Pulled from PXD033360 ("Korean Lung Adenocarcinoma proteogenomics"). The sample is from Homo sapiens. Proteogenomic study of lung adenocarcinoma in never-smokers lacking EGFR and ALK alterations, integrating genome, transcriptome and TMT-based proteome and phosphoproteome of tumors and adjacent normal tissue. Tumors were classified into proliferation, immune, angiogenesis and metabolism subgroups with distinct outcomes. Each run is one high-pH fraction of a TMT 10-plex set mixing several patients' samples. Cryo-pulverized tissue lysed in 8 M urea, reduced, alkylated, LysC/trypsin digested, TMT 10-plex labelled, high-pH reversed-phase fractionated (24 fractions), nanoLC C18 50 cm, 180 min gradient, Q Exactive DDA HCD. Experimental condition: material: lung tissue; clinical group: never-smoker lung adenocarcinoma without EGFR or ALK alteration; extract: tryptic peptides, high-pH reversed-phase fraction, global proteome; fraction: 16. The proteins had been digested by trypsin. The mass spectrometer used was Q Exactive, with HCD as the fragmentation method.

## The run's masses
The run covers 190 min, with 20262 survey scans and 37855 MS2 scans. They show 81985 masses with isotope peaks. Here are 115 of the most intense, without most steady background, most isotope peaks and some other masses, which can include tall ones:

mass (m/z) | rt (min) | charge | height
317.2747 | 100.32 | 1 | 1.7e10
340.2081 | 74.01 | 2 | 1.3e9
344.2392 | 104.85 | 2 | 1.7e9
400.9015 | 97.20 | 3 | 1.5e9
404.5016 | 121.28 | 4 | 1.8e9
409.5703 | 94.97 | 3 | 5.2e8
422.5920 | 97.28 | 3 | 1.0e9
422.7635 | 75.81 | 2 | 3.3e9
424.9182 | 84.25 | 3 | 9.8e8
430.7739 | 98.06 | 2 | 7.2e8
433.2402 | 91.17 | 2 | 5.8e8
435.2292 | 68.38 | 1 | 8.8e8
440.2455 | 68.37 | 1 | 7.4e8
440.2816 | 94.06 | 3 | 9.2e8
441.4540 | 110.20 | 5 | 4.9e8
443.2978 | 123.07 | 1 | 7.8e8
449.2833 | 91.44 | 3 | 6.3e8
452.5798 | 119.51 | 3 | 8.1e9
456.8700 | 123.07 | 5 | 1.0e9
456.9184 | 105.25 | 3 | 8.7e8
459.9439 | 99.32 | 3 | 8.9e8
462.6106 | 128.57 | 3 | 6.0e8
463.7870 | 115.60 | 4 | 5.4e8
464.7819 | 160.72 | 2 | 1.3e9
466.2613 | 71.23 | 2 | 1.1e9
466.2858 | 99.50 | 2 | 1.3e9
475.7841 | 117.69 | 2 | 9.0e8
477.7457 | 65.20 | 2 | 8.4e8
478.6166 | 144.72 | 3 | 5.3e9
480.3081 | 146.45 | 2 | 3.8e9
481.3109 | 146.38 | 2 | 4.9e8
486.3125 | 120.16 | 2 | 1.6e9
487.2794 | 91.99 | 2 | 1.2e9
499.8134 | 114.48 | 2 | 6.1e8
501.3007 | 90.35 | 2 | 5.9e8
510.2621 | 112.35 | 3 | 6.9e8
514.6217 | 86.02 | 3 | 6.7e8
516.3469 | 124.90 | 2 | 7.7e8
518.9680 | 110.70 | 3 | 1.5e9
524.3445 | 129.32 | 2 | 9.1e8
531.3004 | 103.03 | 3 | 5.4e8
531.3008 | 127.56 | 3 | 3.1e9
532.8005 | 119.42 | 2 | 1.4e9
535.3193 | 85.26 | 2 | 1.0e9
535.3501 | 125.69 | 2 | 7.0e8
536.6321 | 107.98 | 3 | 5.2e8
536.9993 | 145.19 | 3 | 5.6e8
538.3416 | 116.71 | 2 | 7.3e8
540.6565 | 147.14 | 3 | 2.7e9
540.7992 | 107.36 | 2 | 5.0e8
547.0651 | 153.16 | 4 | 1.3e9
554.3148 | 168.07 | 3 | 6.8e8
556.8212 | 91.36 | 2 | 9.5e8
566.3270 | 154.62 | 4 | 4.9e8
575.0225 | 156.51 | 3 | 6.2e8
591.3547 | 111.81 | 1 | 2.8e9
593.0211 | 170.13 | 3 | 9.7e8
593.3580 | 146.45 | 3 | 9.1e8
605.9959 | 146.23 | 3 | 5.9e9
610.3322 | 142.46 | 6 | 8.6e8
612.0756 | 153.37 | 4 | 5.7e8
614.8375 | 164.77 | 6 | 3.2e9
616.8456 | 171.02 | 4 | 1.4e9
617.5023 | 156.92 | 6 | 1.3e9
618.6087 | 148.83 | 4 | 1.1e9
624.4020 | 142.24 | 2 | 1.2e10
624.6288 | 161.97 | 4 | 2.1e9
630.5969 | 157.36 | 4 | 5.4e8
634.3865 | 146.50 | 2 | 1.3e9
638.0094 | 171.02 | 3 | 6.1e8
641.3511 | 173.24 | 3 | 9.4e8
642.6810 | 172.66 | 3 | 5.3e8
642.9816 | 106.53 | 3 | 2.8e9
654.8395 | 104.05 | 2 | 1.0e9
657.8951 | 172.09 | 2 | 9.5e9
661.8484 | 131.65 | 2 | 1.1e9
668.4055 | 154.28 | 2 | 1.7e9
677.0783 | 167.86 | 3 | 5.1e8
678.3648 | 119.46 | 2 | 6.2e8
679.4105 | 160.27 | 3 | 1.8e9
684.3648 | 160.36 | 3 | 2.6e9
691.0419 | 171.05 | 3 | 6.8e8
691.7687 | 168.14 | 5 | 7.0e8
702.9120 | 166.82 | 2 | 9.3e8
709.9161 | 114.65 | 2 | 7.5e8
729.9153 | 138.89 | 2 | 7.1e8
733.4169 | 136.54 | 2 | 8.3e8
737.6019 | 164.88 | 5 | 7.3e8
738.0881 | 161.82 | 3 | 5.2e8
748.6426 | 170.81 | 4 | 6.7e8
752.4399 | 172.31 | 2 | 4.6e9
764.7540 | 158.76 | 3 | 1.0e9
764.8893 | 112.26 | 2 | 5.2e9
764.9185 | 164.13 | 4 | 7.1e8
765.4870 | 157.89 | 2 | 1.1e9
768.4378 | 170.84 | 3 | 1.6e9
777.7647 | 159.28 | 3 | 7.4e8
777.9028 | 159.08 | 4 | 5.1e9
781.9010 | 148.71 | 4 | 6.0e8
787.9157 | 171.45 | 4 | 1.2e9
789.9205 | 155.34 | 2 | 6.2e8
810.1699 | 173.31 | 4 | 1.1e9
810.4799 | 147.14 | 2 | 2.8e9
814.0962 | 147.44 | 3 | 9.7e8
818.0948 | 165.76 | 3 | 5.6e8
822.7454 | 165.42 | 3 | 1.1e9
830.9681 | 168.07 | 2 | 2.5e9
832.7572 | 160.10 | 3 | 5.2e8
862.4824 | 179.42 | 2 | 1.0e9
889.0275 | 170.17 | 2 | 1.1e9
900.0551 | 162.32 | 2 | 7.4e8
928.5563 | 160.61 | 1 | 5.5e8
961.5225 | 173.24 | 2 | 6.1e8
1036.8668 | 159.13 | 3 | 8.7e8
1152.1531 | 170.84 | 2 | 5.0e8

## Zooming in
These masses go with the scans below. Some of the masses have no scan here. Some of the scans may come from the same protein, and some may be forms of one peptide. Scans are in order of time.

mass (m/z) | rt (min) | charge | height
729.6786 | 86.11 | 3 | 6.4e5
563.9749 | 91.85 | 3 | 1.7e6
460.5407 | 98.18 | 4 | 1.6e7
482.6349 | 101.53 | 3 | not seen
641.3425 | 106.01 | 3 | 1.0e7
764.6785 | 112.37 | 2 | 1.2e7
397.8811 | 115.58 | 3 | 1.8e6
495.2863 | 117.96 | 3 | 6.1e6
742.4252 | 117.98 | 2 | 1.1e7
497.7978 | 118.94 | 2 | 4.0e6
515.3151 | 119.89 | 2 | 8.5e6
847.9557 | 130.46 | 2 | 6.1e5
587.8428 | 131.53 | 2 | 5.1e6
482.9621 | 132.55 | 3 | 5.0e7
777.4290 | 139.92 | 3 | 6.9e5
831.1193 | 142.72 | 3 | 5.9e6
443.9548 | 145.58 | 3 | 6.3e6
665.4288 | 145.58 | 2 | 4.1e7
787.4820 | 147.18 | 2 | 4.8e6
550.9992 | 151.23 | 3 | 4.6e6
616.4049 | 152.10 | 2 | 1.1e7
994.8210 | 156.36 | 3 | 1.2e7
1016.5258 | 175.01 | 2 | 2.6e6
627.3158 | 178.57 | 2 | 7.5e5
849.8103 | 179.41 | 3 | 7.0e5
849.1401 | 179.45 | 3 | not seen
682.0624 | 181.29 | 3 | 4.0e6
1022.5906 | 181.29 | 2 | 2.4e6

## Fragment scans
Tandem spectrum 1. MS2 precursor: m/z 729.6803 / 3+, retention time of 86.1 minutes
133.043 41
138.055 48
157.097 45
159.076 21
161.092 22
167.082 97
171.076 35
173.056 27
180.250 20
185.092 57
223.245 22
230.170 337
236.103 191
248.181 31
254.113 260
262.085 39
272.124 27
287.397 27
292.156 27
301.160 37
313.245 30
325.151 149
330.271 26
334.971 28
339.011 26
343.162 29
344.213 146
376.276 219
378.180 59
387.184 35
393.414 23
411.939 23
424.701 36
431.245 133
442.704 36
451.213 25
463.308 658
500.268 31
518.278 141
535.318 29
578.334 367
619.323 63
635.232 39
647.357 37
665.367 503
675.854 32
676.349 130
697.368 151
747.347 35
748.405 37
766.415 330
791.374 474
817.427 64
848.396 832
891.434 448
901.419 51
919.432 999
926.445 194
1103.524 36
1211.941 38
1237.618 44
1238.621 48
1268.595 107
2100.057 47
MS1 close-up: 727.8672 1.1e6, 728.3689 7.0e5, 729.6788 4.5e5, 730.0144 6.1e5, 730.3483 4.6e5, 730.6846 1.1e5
Top hit: [TMT6plex]-NSSTGDGAPSSAC[Carbamidomethyl]TSDSK[TMT6plex]
Match confidence: secure, 99%
Protein: Protein PRRC2B (PRRC2B, Q5JSZ5)
Labelled peaks:
imm C(cam)	133.043
internal PS-CO	157.097
internal TG	159.076
internal PS-H2O	167.082
internal GD	173.056
internal PS	185.092
cleaved tag	230.170
internal PSS-H2O	254.113
internal C[Carbamidomethyl]T	262.085
internal PSS	272.124
internal APSS	343.162
b1	344.213
y1	376.276
b2	431.245
y2	463.308
b3-H2O	500.268
b3	518.278
y3	578.334
b4	619.323
y4-H2O	647.357
y4	665.367
b5	676.349
y13-H2O^2+	747.347
y5-H2O	748.405
y5	766.415
b6	791.374
b7	848.396
a8	891.434
b8-H2O	901.419
b8	919.432
y6	926.445
b10	1103.524
y10	1268.595

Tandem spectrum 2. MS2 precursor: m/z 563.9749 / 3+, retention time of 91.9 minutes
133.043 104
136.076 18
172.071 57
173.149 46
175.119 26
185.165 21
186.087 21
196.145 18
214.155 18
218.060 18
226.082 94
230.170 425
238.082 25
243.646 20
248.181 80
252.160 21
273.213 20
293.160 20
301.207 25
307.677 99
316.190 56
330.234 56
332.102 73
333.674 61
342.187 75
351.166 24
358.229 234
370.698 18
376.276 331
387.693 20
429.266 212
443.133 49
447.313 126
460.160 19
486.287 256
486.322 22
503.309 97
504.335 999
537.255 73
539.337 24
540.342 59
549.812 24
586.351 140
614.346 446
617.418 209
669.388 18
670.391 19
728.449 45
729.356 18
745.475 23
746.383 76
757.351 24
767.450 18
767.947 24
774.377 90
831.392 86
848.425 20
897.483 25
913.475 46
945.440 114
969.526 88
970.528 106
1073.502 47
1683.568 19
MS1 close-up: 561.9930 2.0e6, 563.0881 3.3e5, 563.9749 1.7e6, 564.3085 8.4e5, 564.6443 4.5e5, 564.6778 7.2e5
Top hit: [TMT6plex]-QAGQC[Carbamidomethyl]GNQIGAK[TMT6plex]
Match confidence: secure, 99%
Protein: Tubulin beta-4B chain (TUBB4B, P68371) (or a close relative)
Labelled peaks:
imm C(cam)	133.043
internal GN	172.071
internal GQ	186.087
internal C[Carbamidomethyl]G	218.060
cleaved tag	230.170
a1	330.234
internal C[Carbamidomethyl]GN	332.102
b1	358.229
y1	376.276
b2	429.266
y2	447.313
internal QC[Carbamidomethyl]GN	460.160
b3	486.287
y3-H2O	486.322
y3	504.335
a4	586.351
b4	614.346
y4	617.418
y5-NH3	728.449
y5	745.475
a5	746.383
b5-NH3	757.351
b5	774.377
b6	831.392
b7	945.440
b8	1073.502

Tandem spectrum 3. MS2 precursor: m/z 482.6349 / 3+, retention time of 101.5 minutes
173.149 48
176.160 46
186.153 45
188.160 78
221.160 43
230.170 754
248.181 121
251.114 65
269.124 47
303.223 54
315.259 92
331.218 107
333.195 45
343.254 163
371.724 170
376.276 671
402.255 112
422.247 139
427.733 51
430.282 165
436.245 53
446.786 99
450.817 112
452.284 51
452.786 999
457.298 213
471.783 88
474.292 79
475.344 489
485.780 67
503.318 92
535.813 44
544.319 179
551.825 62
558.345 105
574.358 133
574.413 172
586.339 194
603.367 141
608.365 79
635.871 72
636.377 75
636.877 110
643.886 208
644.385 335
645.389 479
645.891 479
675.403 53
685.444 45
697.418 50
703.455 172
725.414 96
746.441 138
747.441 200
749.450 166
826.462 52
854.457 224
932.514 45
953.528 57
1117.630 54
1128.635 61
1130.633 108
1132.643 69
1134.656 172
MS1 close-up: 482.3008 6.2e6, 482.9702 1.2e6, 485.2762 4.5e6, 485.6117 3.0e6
Top hit: [TMT6plex]-LNEREVVK[TMT6plex] via the M+1 peak
Match confidence: secure, 99%
Protein: Heparin cofactor 2 (SERPIND1, P05546)
Labelled peaks:
cleaved tag	230.170
a1	315.259
b1	343.254
b4^2+	371.724
y1	376.276
b5-NH3^2+	427.733
y5^2+	430.282
b5^2+	436.245
b2	457.298
y2	475.344
b6^2+	485.780
y7^2+	551.825
a3	558.345
y3	574.413
b3	586.339
y4-H2O	685.444
y4	703.455
b4-NH3	725.414
b5-NH3	854.457
b6-NH3	953.528

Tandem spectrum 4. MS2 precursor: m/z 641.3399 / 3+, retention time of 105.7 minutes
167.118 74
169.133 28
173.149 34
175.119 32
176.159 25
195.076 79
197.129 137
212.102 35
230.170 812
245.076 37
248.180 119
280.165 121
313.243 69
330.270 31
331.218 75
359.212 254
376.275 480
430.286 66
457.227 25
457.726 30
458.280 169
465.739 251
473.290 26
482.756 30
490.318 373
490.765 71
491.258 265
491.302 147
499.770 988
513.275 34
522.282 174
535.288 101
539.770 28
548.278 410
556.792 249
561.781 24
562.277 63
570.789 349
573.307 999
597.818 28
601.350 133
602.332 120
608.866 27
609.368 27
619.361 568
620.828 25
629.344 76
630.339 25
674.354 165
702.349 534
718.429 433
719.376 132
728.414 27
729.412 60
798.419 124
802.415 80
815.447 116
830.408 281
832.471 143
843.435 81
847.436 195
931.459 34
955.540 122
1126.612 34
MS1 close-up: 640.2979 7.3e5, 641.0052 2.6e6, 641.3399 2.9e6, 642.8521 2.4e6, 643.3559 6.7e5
Top hit: [TMT6plex]-EVDEQM[Oxidation]LNVQ[Deamidated]NK[TMT6plex]
Match confidence: uncertain, 45%
Close rivals: [TMT6plex]-EVDEQM[Oxidation]LNVQN[Deamidated]K[TMT6plex], uncertain, 40%
Same sequence; the site is what is uncertain.
Protein: Tubulin beta-4B chain (TUBB4B, P68371) (or a close relative)
Labelled peaks (first sequence):
cleaved tag	230.170
internal DE	245.076
a1	331.218
b1	359.212
y1	376.275
a2	430.286
b2	458.280
y2	490.318
b3	573.307
y3-H2O	601.350
y3-NH3	602.332
y3	619.361
a4	674.354
b4	702.349
y4	718.429
a5	802.415
y5-NH3	815.447
b5	830.408
y5	832.471

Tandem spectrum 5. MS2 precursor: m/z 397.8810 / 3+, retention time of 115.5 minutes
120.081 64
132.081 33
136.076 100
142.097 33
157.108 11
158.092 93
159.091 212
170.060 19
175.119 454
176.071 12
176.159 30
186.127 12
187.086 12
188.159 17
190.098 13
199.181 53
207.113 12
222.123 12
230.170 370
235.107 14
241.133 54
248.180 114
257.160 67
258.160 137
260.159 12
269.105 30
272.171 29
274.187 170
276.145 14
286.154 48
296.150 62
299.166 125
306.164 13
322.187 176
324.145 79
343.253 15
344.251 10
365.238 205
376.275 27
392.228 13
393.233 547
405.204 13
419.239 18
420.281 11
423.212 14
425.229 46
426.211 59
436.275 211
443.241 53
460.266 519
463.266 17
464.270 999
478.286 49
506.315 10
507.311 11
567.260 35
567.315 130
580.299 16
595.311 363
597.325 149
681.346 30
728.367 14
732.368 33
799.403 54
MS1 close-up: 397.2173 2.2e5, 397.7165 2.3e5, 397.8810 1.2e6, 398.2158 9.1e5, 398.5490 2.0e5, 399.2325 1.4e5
Top hit: [TMT6plex]-YAMHWVR
Match confidence: secure, 99%
Protein: Immunoglobulin heavy variable 3-30-3 (IGHV3-30-3, P0DP02) (or a close relative)
Labelled peaks:
imm Y	136.076
y1-H2O	157.108
y1-NH3	158.092
imm W	159.091
y1	175.119
y3-NH3^2+	222.123
cleaved tag	230.170
y2-NH3	257.160
internal WV-CO	258.160
internal MH	269.105
y2	274.187
internal WV	286.154
internal HW-CO	296.150
y4^2+	299.166
internal HW	324.145
a1	365.238
b1	393.233
internal HWV	423.212
a2	436.275
y3-NH3	443.241
y3	460.266
b2	464.270
a3	567.315
y4-NH3	580.299
b3	595.311
y4	597.325
y5	728.367
b4	732.368
y6	799.403

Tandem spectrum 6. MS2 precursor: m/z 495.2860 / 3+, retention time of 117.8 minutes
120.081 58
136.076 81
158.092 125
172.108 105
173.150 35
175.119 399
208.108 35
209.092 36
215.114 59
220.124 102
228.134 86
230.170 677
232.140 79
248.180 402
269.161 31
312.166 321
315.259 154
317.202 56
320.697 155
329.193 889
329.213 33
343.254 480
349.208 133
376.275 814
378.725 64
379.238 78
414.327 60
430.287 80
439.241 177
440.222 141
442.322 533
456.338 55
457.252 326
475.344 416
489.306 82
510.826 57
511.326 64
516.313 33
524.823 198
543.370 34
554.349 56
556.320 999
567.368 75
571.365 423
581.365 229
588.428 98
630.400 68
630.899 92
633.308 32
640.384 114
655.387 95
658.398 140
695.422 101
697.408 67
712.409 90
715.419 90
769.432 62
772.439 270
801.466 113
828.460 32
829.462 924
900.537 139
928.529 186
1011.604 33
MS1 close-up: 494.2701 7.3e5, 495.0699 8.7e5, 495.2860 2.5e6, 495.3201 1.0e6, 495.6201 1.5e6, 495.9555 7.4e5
Top hit: [TMT6plex]-LVESGGGVVQPGR
Match confidence: secure, 99%
Protein: Immunoglobulin heavy variable 3-30-3 (IGHV3-30-3, P0DP02) (or a close relative)
Labelled peaks:
y1-NH3	158.092
y1	175.119
y2-NH3	215.114
internal VQ	228.134
cleaved tag	230.170
y2	232.140
y3-NH3	312.166
a1	315.259
y3	329.193
b1	343.254
a2	414.327
y4-H2O	439.241
y4-NH3	440.222
b2	442.322
y4	457.252
a3	543.370
y5	556.320
b3	571.365
a4	630.400
b4-H2O	640.384
y6	655.387
b4	658.398
b5-H2O	697.408
y7	712.409
b5	715.419
y8	769.432
b6	772.439
a7	801.466
b7	829.462
a8	900.537
b8	928.529

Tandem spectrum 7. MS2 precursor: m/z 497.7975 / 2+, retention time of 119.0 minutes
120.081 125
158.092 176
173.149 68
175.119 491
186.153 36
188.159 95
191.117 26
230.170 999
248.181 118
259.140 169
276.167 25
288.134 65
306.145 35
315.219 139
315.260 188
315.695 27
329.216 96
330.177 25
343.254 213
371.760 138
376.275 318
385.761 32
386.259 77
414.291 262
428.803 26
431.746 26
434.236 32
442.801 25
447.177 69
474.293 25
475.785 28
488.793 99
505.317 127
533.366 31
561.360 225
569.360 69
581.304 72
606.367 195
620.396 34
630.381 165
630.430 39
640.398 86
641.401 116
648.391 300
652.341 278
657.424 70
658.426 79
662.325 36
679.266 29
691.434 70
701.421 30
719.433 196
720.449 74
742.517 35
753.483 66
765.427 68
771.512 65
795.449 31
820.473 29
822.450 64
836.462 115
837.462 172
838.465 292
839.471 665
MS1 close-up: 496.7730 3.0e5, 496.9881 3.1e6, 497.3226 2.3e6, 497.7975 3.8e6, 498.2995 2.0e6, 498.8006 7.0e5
Top hit: [TMT6plex]-IAFSATR
Match confidence: secure, 99%
Protein: Complement C1q subcomponent subunit B (C1QB, P02746)
Labelled peaks:
imm F	120.081
y1-NH3	158.092
y1	175.119
cleaved tag	230.170
y2-NH3	259.140
y2	276.167
internal AFS-H2O	288.134
internal AFS	306.145
a1	315.260
y3-NH3	330.177
b1	343.254
b2	414.291
y4	434.236
precursor-H2O^2+	488.793
a3	533.366
b3	561.360
y5	581.304
a4	620.396
b4-H2O	630.381
b4	648.391
y6	652.341
a5	691.434
b5-H2O	701.421
b5	719.433
b6	820.473

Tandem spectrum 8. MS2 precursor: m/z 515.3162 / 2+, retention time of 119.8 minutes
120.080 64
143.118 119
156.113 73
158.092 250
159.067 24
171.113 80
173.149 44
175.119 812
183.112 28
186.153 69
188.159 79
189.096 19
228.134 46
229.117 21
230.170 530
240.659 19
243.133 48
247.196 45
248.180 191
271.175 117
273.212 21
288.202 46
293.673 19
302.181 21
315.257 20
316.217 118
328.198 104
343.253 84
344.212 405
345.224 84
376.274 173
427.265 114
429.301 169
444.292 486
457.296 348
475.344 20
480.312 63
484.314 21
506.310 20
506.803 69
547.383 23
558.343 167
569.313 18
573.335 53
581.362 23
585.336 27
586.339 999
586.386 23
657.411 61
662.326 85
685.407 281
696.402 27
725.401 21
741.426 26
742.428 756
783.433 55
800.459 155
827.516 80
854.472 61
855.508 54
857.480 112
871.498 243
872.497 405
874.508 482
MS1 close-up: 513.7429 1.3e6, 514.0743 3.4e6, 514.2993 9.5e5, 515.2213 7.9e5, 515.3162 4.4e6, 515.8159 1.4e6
Top hit: [TMT6plex]-NLEVGIR
Match confidence: secure, 99%
Protein: Leydig cell tumor 10 kDa protein homolog (C19orf53, Q9UNZ5)
Labelled peaks:
internal GI-CO	143.118
y1-NH3	158.092
internal GI	171.113
y1	175.119
internal EV	229.117
cleaved tag	230.170
internal LE	243.133
y2-NH3	271.175
y2	288.202
a1	316.217
y3-NH3	328.198
b1	344.212
y3	345.224
y4-NH3	427.265
a2	429.301
y4	444.292
b2	457.296
precursor-H2O^2+	506.310
precursor-NH3^2+	506.803
a3	558.343
b3-NH3	569.313
y5	573.335
b3	586.339
a4	657.411
b4	685.407
b5-NH3	725.401
b5	742.428
a6	827.516
b6	855.508

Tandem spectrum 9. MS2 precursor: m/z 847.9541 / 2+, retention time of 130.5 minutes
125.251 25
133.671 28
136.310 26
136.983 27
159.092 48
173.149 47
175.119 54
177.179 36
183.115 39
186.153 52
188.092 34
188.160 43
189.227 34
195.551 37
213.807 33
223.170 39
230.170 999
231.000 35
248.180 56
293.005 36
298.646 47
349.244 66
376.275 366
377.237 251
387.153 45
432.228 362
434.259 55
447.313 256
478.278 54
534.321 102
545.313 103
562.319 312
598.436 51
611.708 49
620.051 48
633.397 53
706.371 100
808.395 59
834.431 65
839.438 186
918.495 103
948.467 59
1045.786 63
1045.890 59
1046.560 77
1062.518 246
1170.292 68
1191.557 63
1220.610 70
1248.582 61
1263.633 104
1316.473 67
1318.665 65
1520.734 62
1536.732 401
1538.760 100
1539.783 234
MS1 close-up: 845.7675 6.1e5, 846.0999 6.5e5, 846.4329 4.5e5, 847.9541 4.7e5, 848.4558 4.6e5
Top hit: [TMT6plex]-FGQSGAGNNWAK[TMT6plex]
Match confidence: secure, 99%
Protein: Tubulin beta-4B chain (TUBB4B, P68371) (or a close relative)
Labelled peaks:
imm W	159.092
cleaved tag	230.170
a1	349.244
y1	376.275
b1	377.237
b2	434.259
y2	447.313
a3	534.321
b3	562.319
y3	633.397
b5	706.371
b7	834.431
precursor-NH3^2+	839.438
y6	918.495
b8	948.467
y8	1046.560
b9	1062.518
b10	1248.582
y11	1318.665

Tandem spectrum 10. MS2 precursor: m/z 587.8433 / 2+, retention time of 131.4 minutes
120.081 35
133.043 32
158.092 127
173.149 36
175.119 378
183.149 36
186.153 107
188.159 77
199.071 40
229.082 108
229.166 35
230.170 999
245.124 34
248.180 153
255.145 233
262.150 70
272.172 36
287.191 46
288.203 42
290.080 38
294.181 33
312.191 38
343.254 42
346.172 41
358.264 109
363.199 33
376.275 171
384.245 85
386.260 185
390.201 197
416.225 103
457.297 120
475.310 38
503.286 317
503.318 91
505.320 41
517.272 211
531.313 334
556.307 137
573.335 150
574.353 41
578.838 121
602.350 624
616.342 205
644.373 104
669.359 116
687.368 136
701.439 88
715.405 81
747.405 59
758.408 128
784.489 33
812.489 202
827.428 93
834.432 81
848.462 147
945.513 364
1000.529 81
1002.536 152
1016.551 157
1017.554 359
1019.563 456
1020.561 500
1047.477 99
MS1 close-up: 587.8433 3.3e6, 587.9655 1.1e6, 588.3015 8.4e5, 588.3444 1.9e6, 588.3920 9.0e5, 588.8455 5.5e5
Top hit: [TMT6plex]-PGFAPLTSR
Match confidence: secure, 99%
Protein: Tubulin beta-4B chain (TUBB4B, P68371) (or a close relative)
Labelled peaks:
imm F	120.081
y1-NH3	158.092
y1	175.119
cleaved tag	230.170
y2-NH3	245.124
y2	262.150
internal PLT-H2O	294.181
internal PLT	312.191
y3-NH3	346.172
y3	363.199
b2	384.245
y8-NH3^2+	416.225
a3	503.318
b3	531.313
y5-NH3	556.307
y5	573.335
a4	574.353
precursor-H2O^2+	578.838
b4	602.350
y6	644.373
a6	784.489
b6	812.489
y8	848.462

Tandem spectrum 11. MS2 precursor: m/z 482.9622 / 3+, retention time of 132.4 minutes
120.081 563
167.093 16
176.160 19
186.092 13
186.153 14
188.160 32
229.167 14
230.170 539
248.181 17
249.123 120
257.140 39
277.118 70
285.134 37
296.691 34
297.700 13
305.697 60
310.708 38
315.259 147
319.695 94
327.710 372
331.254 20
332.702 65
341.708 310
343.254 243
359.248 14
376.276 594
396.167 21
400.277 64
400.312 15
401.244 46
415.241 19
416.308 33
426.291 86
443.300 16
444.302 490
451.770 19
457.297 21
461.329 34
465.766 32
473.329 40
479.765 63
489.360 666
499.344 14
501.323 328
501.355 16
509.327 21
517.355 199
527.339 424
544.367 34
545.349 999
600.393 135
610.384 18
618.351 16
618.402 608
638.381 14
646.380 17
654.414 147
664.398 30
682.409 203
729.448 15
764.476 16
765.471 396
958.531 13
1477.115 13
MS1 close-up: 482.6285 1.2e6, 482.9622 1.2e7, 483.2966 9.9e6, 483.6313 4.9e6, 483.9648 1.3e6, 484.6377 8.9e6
Top hit: [TMT6plex]-ITTHFELK[TMT6plex]
Match confidence: secure, 99%
Protein: GTP:AMP phosphotransferase AK3, mitochondrial (AK3, Q9UIJ7)
Labelled peaks:
imm F	120.081
cleaved tag	230.170
internal FE-CO	249.123
internal HF-CO	257.140
internal FE	277.118
internal HF	285.134
a1	315.259
b4-H2O^2+	332.702
b4^2+	341.708
b1	343.254
y1-NH3	359.248
y1	376.276
b5^2+	415.241
a2	416.308
b2-H2O	426.291
b2	444.302
y5^2+	451.770
b6^2+	479.765
y2	489.360
a3	517.355
b3-H2O	527.339
b3	545.349
y3-H2O	600.393
y3	618.402
a4	654.414
b4-H2O	664.398
b4	682.409
y4	765.471

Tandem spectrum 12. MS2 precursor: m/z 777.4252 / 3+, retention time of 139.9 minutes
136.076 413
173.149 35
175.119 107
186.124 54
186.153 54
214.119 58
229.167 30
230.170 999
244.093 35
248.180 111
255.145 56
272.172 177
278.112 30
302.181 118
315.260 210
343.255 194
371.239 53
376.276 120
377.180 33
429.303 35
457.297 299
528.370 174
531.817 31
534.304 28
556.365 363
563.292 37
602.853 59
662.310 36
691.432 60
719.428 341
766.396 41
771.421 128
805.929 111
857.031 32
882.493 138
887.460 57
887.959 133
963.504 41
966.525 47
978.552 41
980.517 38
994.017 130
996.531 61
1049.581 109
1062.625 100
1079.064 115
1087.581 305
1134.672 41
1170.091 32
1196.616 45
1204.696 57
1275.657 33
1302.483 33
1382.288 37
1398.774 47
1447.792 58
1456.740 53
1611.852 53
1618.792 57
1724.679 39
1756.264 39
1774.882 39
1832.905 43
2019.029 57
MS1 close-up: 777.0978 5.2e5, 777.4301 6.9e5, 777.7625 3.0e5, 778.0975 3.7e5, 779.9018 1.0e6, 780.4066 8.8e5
Top hit: [TMT6plex]-INVYYNEAAGNK[TMT6plex]YVPR via the M+1 peak
Match confidence: probable, 90%
Labelled peaks:
imm Y	136.076
y1	175.119
y3^2+	186.124
internal NV	214.119
cleaved tag	230.170
internal NE	244.093
y2-NH3	255.145
y2	272.172
internal YN	278.112
a1	315.260
b1	343.255
y3	371.239
internal NVY	377.180
a2	429.303
b2	457.297
a3	528.370
y7^2+	531.817
y4	534.304
b3	556.365
y9^2+	602.853
a4	691.432
b4	719.428
precursor-NH3^3+	771.421
y12^2+	805.929
b5	882.493
y13^2+	887.460
y13^2+ 13C	887.959
y15^2+	994.017
b6	996.531
y7	1062.625
b8	1196.616
y9	1204.696
y11	1447.792

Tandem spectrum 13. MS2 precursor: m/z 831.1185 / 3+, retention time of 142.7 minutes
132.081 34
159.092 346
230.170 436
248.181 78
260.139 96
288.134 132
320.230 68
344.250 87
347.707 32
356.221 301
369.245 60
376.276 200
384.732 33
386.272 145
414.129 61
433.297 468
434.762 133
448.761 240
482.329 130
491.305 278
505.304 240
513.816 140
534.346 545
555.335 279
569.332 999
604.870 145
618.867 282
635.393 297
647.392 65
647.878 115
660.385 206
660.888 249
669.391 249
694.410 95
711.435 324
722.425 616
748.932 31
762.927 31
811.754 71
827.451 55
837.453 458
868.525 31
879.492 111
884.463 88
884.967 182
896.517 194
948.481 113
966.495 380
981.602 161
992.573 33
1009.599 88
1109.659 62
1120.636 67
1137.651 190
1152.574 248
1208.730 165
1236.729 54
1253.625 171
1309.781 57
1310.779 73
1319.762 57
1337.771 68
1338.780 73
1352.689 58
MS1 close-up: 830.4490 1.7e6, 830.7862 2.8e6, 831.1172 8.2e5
Top hit: [TMT6plex]-RLPDGQLQVTWEDSTTGK[TMT6plex] via the M+2 peak
Match confidence: secure, 99%
Protein: Thioredoxin reductase 2, mitochondrial (TXNRD2, Q9NNW7)
Labelled peaks:
imm W	159.092
cleaved tag	230.170
internal TW-CO	260.139
internal TW	288.134
b4-NH3^2+	347.707
b4^2+	356.221
y1	376.276
b5^2+	384.732
b1	386.272
y2	433.297
b6^2+	448.761
b2-NH3	482.329
b7^2+	505.304
y3	534.346
b8^2+	569.332
b9^2+	618.867
y4	635.393
b10-H2O^2+	660.385
b10-H2O^2+ 13C	660.888
b10^2+	669.391
b4-NH3	694.410
b4	711.435
y5	722.425
y6	837.453
a6	868.525
b6-NH3	879.492
b13^2+	884.463
b13^2+ 13C	884.967
b6	896.517
y7-H2O	948.481
y7	966.495
a7	981.602
b7-NH3	992.573
b7	1009.599
a8	1109.659
b8-NH3	1120.636
b8	1137.651
y8	1152.574
a9	1208.730
b9	1236.729
y9	1253.625
a10	1309.781
a10 13C	1310.779
b10-H2O	1319.762
b10	1337.771
b10 13C	1338.780
y10	1352.689

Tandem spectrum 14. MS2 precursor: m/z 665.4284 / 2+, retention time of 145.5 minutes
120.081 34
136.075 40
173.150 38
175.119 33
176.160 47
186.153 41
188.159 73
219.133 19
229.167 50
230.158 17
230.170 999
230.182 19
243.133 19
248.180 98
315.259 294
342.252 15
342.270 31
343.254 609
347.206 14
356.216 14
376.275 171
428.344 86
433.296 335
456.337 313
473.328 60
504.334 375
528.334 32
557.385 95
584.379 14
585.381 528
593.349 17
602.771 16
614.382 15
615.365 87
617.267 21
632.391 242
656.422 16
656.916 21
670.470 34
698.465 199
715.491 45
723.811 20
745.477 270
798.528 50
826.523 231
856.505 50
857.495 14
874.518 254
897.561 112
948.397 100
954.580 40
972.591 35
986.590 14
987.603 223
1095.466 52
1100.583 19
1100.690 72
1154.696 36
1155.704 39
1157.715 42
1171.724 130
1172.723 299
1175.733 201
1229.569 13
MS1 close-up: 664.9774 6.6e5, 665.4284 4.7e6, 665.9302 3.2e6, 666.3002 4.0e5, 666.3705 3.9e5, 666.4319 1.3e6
Top hit: [TMT6plex]-LIELQAGK[TMT6plex]
Match confidence: secure, 99%
Protein: Glucosidase 2 subunit beta (PRKCSH, P14314)
Labelled peaks:
cleaved tag	230.170
internal IE	243.133
a1	315.259
b1	343.254
internal IEL	356.216
y1	376.275
a2	428.344
y2	433.296
b2	456.337
y3	504.334
a3	557.385
b3	585.381
y4-H2O	614.382
y4-NH3	615.365
y4	632.391
precursor-H2O^2+	656.422
precursor-NH3^2+	656.916
a4	670.470
b4	698.465
y5	745.477
a5	798.528
b5	826.523
y6-H2O	856.505
y6-NH3	857.495
y6	874.518
b6	897.561
b7	954.580
y7	987.603

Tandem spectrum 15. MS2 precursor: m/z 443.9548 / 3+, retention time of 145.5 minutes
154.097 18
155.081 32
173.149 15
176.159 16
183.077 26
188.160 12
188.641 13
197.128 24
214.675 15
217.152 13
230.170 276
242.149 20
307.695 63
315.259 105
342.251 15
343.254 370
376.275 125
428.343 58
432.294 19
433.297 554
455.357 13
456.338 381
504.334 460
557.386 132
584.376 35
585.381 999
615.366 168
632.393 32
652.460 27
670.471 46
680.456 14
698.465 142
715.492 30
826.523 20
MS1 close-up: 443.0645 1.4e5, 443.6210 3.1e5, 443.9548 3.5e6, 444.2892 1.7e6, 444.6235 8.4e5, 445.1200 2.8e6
Same neutral mass as scan 14, in a different charge state and at about the same time. The peaks in common include that scan's b2, b3, b4, b5, y1, y2, y3 and y4.
Top hit: [TMT6plex]-LIELQAGK[TMT6plex]
Match confidence: secure, 99%
Protein: Glucosidase 2 subunit beta (PRKCSH, P14314)
Labelled peaks:
y1^2+	188.641
y2^2+	217.152
cleaved tag	230.170
internal LQ	242.149
a1	315.259
b1	343.254
y1	376.275
a2	428.343
y2	433.297
b2	456.338
y3	504.334
a3	557.386
b3	585.381
y4-NH3	615.366
y4	632.393
a4	670.471
b4-H2O	680.456
b4	698.465
b5	826.523

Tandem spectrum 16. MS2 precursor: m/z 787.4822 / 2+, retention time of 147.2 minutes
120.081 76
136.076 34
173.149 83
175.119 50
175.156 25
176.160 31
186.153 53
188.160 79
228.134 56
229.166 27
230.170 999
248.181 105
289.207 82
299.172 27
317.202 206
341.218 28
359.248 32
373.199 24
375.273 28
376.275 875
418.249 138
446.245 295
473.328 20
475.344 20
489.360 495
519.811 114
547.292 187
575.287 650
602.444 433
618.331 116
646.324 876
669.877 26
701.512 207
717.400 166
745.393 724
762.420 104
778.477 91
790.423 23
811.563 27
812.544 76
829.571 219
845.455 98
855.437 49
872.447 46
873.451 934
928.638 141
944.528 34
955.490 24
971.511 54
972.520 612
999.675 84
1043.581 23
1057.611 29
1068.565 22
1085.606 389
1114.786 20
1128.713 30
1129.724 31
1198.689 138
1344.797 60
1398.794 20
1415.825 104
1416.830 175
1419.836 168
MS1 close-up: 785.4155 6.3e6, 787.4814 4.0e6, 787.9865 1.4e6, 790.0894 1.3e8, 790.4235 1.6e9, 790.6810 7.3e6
Top hit: [TMT6plex]-SEEAVQVLIK[TMT6plex]
Match confidence: uncertain, 60%
Close rivals: [TMT6plex]-SEEAVQVLLK[TMT6plex], uncertain, 40%
The sequence fits with Ile and with Leu.
Protein: Serine/threonine-protein phosphatase 6 regulatory ankyrin repeat subunit A (ANKRD28, O15084) (or a close relative)
Labelled peaks (first sequence):
internal VQ	228.134
cleaved tag	230.170
a1	289.207
internal AVQ	299.172
b1	317.202
internal QVL	341.218
y1-NH3	359.248
y1	376.275
a2	418.249
b2	446.245
y2	489.360
a3	547.292
b3	575.287
y3	602.444
a4	618.331
b4	646.324
y4	701.512
a5	717.400
b5	745.393
precursor-H2O^2+	778.477
y5-NH3	812.544
y5	829.571
a6	845.455
b6-H2O	855.437
b6	873.451
y6	928.638
a7	944.528
b7-NH3	955.490
b7	972.520
y7	999.675
a8	1057.611
b8	1085.606
y8	1128.713
y8 13C	1129.724
b9	1198.689

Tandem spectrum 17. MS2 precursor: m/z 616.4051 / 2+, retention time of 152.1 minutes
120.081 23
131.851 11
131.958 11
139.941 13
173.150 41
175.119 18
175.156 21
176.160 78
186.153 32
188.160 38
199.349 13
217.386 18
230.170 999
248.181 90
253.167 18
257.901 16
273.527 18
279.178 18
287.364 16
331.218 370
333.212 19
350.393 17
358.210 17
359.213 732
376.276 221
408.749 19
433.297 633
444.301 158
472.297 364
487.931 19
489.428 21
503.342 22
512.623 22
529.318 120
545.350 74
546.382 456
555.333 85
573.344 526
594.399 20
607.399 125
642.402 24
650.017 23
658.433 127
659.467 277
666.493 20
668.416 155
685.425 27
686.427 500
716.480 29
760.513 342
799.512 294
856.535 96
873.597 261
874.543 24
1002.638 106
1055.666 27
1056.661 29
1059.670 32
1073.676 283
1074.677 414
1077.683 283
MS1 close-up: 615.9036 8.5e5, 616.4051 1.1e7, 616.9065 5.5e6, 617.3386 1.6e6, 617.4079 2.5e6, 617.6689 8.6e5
Top hit: [TMT6plex]-ELTLLGK[TMT6plex]
Match confidence: secure, 99%
Protein: Transcription factor A, mitochondrial (TFAM, Q00059)
Labelled peaks:
cleaved tag	230.170
a1	331.218
b1	359.213
y1	376.276
y2	433.297
a2	444.301
b2	472.297
a3	545.350
y3	546.382
b3-H2O	555.333
b3	573.344
precursor-H2O^2+	607.399
a4	658.433
y4	659.467
b4-H2O	668.416
b4	686.427
y5	760.513
b5	799.512
b6	856.535
y6	873.597

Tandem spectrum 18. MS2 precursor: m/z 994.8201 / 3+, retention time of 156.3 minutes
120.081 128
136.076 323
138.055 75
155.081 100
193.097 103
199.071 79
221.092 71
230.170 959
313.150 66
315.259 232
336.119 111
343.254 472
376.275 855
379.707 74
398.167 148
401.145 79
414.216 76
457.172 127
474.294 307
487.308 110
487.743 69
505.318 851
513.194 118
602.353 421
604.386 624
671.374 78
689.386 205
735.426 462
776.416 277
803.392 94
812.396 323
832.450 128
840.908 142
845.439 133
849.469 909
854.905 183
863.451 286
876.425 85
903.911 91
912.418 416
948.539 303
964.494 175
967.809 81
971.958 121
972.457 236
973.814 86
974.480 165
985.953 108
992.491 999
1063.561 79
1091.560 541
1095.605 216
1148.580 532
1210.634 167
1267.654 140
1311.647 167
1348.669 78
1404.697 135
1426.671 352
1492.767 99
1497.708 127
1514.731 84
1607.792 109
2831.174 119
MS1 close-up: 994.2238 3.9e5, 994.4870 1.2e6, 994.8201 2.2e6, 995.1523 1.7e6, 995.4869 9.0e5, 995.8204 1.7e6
Top hit: [TMT6plex]-IMQSSSEVGYDAM[Oxidation]AGDFVNMVEK[TMT6plex]
Match confidence: probable, 90%
Protein: 60 kDa heat shock protein, mitochondrial (HSPD1, P10809)
Labelled peaks:
imm F	120.081
imm Y	136.076
internal GY-CO	193.097
internal GY	221.092
cleaved tag	230.170
a1	315.259
internal GYD	336.119
b1	343.254
y1	376.275
b2	474.294
y2-H2O	487.308
y2	505.318
b3	602.353
y3	604.386
b4-H2O	671.374
b4	689.386
y4	735.426
b5	776.416
y5-NH3	832.450
b6-H2O	845.439
y5	849.469
b6	863.451
y6	948.539
a7	964.494
b7-H2O	974.480
b7	992.491
a8	1063.561
b8	1091.560
y7	1095.605
b9	1148.580
y8	1210.634
y9	1267.654
b10	1311.647
b11	1426.671
y12-CH4SO	1492.767
b12	1497.708
y13-CH4SO	1607.792

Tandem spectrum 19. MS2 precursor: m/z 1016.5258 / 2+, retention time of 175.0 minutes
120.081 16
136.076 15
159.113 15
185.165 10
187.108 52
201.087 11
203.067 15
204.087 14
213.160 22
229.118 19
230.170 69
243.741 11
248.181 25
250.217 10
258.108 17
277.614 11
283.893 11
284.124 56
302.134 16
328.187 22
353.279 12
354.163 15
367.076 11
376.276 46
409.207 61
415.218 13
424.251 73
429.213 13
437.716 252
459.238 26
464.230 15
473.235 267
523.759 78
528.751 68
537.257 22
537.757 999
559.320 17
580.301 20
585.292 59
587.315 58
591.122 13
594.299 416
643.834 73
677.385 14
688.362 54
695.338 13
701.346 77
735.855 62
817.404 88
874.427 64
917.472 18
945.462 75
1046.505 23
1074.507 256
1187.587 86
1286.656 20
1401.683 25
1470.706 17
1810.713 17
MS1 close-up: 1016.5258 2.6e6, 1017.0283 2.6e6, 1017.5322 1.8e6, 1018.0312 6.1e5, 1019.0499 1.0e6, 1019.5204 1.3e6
Top hit: [TMT6plex]-GHYTEGAELVDSVLDVV
Match confidence: secure, 99%
Protein: Tubulin beta-4B chain (TUBB4B, P68371) (or a close relative)
Labelled peaks:
imm Y	136.076
internal SV-CO	159.113
internal LV-CO	185.165
internal SV	187.108
internal AE	201.087
internal DS	203.067
internal LV	213.160
internal LD	229.118
cleaved tag	230.170
internal EGA	258.108
internal VDS-H2O	284.124
internal VDS	302.134
internal LVD	328.187
internal LVDS	415.218
b2	424.251
b8-H2O^2+	528.751
b8^2+	537.757
a3	559.320
b9-H2O^2+	585.292
b3	587.315
b9^2+	594.299
b10^2+	643.834
b4	688.362
b11^2+	701.346
b12-H2O^2+	735.855
b5	817.404
b6	874.427
a7	917.472
b7	945.462
a8	1046.505
b8	1074.507
b9	1187.587
b10	1286.656
b11	1401.683
b12-H2O	1470.706

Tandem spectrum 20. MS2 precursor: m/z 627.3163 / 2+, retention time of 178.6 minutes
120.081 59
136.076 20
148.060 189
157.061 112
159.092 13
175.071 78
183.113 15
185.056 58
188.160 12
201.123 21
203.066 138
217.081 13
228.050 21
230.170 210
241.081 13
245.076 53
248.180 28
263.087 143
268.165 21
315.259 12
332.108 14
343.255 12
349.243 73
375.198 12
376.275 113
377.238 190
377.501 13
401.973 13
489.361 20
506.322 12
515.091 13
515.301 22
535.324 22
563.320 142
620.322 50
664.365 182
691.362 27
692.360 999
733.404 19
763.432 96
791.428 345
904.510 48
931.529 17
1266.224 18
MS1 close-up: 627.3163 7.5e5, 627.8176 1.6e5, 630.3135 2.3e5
Top hit: [TMT6plex]-FWEVISDE
Match confidence: secure, 99%
Protein: Tubulin beta-4B chain (TUBB4B, P68371) (or a close relative)
Labelled peaks:
imm F	120.081
y1	148.060
imm W	159.092
internal SD-CO	175.071
internal IS-H2O	183.113
internal SD-H2O	185.056
internal IS	201.123
internal SD	203.066
cleaved tag	230.170
y2-H2O	245.076
y2	263.087
y3-H2O	332.108
a1	349.243
b1	377.238
a2	535.324
b2	563.320
a3	664.365
b3	692.360
a4	763.432
b4	791.428
b5	904.510

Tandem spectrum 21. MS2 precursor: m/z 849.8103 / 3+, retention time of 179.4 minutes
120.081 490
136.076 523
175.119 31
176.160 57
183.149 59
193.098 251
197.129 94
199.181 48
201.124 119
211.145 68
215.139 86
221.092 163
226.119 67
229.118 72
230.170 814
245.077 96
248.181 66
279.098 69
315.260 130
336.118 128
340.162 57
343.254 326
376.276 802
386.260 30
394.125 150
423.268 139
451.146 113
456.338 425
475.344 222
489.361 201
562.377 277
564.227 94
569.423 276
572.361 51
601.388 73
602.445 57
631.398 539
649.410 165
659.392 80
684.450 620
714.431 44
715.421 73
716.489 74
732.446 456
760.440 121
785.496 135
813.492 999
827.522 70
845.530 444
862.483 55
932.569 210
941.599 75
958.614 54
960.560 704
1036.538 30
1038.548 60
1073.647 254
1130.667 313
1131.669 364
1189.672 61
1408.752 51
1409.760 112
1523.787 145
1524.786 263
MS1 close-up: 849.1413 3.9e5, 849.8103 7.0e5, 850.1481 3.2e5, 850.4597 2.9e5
Top hit: [TMT6plex]-LLLDEFLGYDDILM[Oxidation]SSVK[TMT6plex] via the M+2 peak
Match confidence: probable, 90%
Protein: Membralin (TMEM259, Q4ZIN3)
Labelled peaks:
imm F	120.081
imm Y	136.076
internal GY-CO	193.098
internal LD-CO	201.124
internal GY	221.092
internal LD	229.118
cleaved tag	230.170
internal DE	245.077
internal YD	279.098
a1	315.260
internal GYD	336.118
b1	343.254
y1	376.276
internal YDD	394.125
internal GYDD	451.146
b2	456.338
y2	475.344
y3	562.377
b3	569.423
y4-H2O	631.398
y4	649.410
b4	684.450
y5-CH4SO	732.446
a5	785.496
b5	813.492
y6-CH4SO	845.530
a6	932.569
y7-CH4SO	958.614
b6	960.560
b7	1073.647
b8	1130.667
b8 13C	1131.669
b10	1408.752
b10 13C	1409.760
b11	1523.787
b11 13C	1524.786

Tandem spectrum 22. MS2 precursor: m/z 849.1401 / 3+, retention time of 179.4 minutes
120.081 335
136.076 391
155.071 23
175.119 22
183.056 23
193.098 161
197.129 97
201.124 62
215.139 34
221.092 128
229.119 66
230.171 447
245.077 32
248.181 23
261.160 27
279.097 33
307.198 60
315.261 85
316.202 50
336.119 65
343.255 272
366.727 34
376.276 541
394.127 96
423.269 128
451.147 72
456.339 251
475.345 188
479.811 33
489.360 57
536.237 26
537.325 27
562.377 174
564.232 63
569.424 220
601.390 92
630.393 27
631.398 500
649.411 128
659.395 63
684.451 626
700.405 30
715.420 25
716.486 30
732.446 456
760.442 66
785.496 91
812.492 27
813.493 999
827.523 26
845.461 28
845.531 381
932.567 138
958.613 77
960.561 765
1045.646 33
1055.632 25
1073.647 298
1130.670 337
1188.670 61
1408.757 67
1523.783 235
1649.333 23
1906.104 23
Top hit: [TMT6plex]-LLLDEFLGYDDILM[Oxidation]SSVK[TMT6plex]
Match confidence: probable, 90%
Protein: Membralin (TMEM259, Q4ZIN3)
Labelled peaks:
imm F	120.081
imm Y	136.076
internal GY-CO	193.098
internal LD-CO	201.124
internal GY	221.092
internal LD	229.119
cleaved tag	230.171
internal DE	245.077
internal FL	261.160
internal YD	279.097
a1	315.261
y4-H2O^2+	316.202
internal GYD	336.119
b1	343.255
y1	376.276
internal YDD	394.127
internal GYDD	451.147
b2	456.339
y2	475.345
y3	562.377
b3	569.424
y4-H2O	631.398
y4	649.411
b4	684.451
y5-CH4SO	732.446
a5	785.496
b5	813.493
y6-CH4SO	845.531
a6	932.567
y7-CH4SO	958.613
b6	960.561
a7	1045.646
b7-H2O	1055.632
b7	1073.647
b8	1130.670
y9-CH4SO	1188.670
b10	1408.757
b11	1523.783

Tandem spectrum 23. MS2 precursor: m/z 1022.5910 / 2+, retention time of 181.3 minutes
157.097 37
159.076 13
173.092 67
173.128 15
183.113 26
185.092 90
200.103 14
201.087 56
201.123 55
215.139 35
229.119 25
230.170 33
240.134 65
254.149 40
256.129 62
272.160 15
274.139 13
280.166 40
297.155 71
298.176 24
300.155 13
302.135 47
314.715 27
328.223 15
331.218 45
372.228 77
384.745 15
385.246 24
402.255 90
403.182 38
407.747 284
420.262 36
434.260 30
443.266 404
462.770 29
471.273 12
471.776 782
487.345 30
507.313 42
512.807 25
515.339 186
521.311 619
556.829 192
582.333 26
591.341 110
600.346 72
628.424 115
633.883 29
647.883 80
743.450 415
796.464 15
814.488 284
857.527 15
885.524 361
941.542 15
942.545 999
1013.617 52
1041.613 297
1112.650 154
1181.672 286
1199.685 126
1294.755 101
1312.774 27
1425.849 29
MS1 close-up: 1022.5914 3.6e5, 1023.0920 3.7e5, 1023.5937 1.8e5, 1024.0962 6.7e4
Top hit: [TMT6plex]-TALLDAAGVASLLTTAEVV
Match confidence: secure, 99%
Protein: 60 kDa heat shock protein, mitochondrial (HSPD1, P10809)
Labelled peaks:
internal GV	157.097
internal AS	159.076
internal TA	173.092
internal SL-CO	173.128
internal SL-H2O	183.113
internal AAG	200.103
internal AE	201.087
internal SL	201.123
internal LT	215.139
internal LD	229.119
cleaved tag	230.170
internal ASL-H2O	254.149
internal TTA-H2O	256.129
internal ASL	272.160
internal TTA	274.139
internal LDA	300.155
internal TAE	302.135
internal LLT	328.223
b1	331.218
internal ASLL	385.246
b2	402.255
internal TTAE	403.182
a3	487.345
b3	515.339
b4	628.424
b5	743.450
b6	814.488
a7	857.527
b7	885.524
b8	942.545
a9	1013.617
b9	1041.613
b10	1112.650
b11-H2O	1181.672
b11	1199.685
b12-H2O	1294.755
b12	1312.774
b13	1425.849

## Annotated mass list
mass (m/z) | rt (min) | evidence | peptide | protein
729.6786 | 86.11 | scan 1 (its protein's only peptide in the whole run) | [TMT6plex]-NSSTGDGAPSSAC[Carbamidomethyl]TSDSK[TMT6plex] | PRRC2B (rests on one peptide)
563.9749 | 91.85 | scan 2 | [TMT6plex]-QAGQC[Carbamidomethyl]GNQIGAK[TMT6plex] | TUBB4B (or a close relative)
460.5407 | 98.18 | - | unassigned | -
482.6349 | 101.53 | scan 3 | [TMT6plex]-LNEREVVK[TMT6plex] via the M+1 peak | SERPIND1
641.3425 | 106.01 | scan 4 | [TMT6plex]-EVDEQM[Oxidation]LNVQ[Deamidated]NK[TMT6plex] (site uncertain) | TUBB4B (or a close relative)
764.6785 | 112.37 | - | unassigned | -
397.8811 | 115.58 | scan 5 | [TMT6plex]-YAMHWVR | IGHV3-30-3 (or a close relative)
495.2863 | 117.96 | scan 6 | [TMT6plex]-LVESGGGVVQPGR | IGHV3-30-3 (or a close relative)
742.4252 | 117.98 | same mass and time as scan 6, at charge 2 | [TMT6plex]-LVESGGGVVQPGR | IGHV3-30-3 (or a close relative)
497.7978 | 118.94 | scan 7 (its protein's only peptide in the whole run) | [TMT6plex]-IAFSATR | C1QB (rests on one peptide)
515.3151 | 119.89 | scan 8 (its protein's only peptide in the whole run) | [TMT6plex]-NLEVGIR | C19orf53 (rests on one peptide)
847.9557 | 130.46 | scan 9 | [TMT6plex]-FGQSGAGNNWAK[TMT6plex] | TUBB4B (or a close relative)
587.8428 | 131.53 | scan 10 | [TMT6plex]-PGFAPLTSR | TUBB4B (or a close relative)
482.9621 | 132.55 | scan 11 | [TMT6plex]-ITTHFELK[TMT6plex] | AK3
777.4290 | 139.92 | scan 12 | [TMT6plex]-INVYYNEAAGNK[TMT6plex]YVPR via the M+1 peak | -
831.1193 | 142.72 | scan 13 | [TMT6plex]-RLPDGQLQVTWEDSTTGK[TMT6plex] via the M+2 peak | TXNRD2
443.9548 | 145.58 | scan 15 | [TMT6plex]-LIELQAGK[TMT6plex] | PRKCSH
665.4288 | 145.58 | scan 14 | [TMT6plex]-LIELQAGK[TMT6plex] | PRKCSH
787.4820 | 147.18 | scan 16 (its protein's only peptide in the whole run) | [TMT6plex]-SEEAVQVLIK[TMT6plex] (I or L uncertain) | ANKRD28 (or a close relative) (rests on one peptide)
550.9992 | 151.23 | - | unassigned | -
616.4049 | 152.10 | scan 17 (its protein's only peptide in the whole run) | [TMT6plex]-ELTLLGK[TMT6plex] | TFAM (rests on one peptide)
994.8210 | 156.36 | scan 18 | [TMT6plex]-IMQSSSEVGYDAM[Oxidation]AGDFVNMVEK[TMT6plex] | HSPD1
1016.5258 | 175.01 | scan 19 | [TMT6plex]-GHYTEGAELVDSVLDVV | TUBB4B (or a close relative)
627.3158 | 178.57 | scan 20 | [TMT6plex]-FWEVISDE | TUBB4B (or a close relative)
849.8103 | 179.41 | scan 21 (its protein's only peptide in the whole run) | [TMT6plex]-LLLDEFLGYDDILM[Oxidation]SSVK[TMT6plex] via the M+2 peak | TMEM259 (rests on one peptide)
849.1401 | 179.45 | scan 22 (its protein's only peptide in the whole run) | [TMT6plex]-LLLDEFLGYDDILM[Oxidation]SSVK[TMT6plex] | TMEM259 (rests on one peptide)
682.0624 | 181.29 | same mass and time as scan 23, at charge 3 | [TMT6plex]-TALLDAAGVASLLTTAEVV | HSPD1
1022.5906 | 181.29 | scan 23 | [TMT6plex]-TALLDAAGVASLLTTAEVV | HSPD1

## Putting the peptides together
- Scans 2, 4, 9, 10, 19 and 20: 6 peptides of Tubulin beta-4B chain (TUBB4B, P68371). These scans cover residues 8-27, 92-120, 268-276 and 325-336 of its 445 residues. Each could also come from a close relative.
- Scans 5 and 6: 2 peptides of Immunoglobulin heavy variable 3-30-3 (IGHV3-30-3, P0DP02). These scans cover residues 23-35 and 51-57 of its 117 residues. Each could also come from a close relative.
- Scans 18 and 23: 2 peptides of 60 kDa heat shock protein, mitochondrial (HSPD1, P10809). These scans cover residues 494-516 and 527-545 of its 573 residues.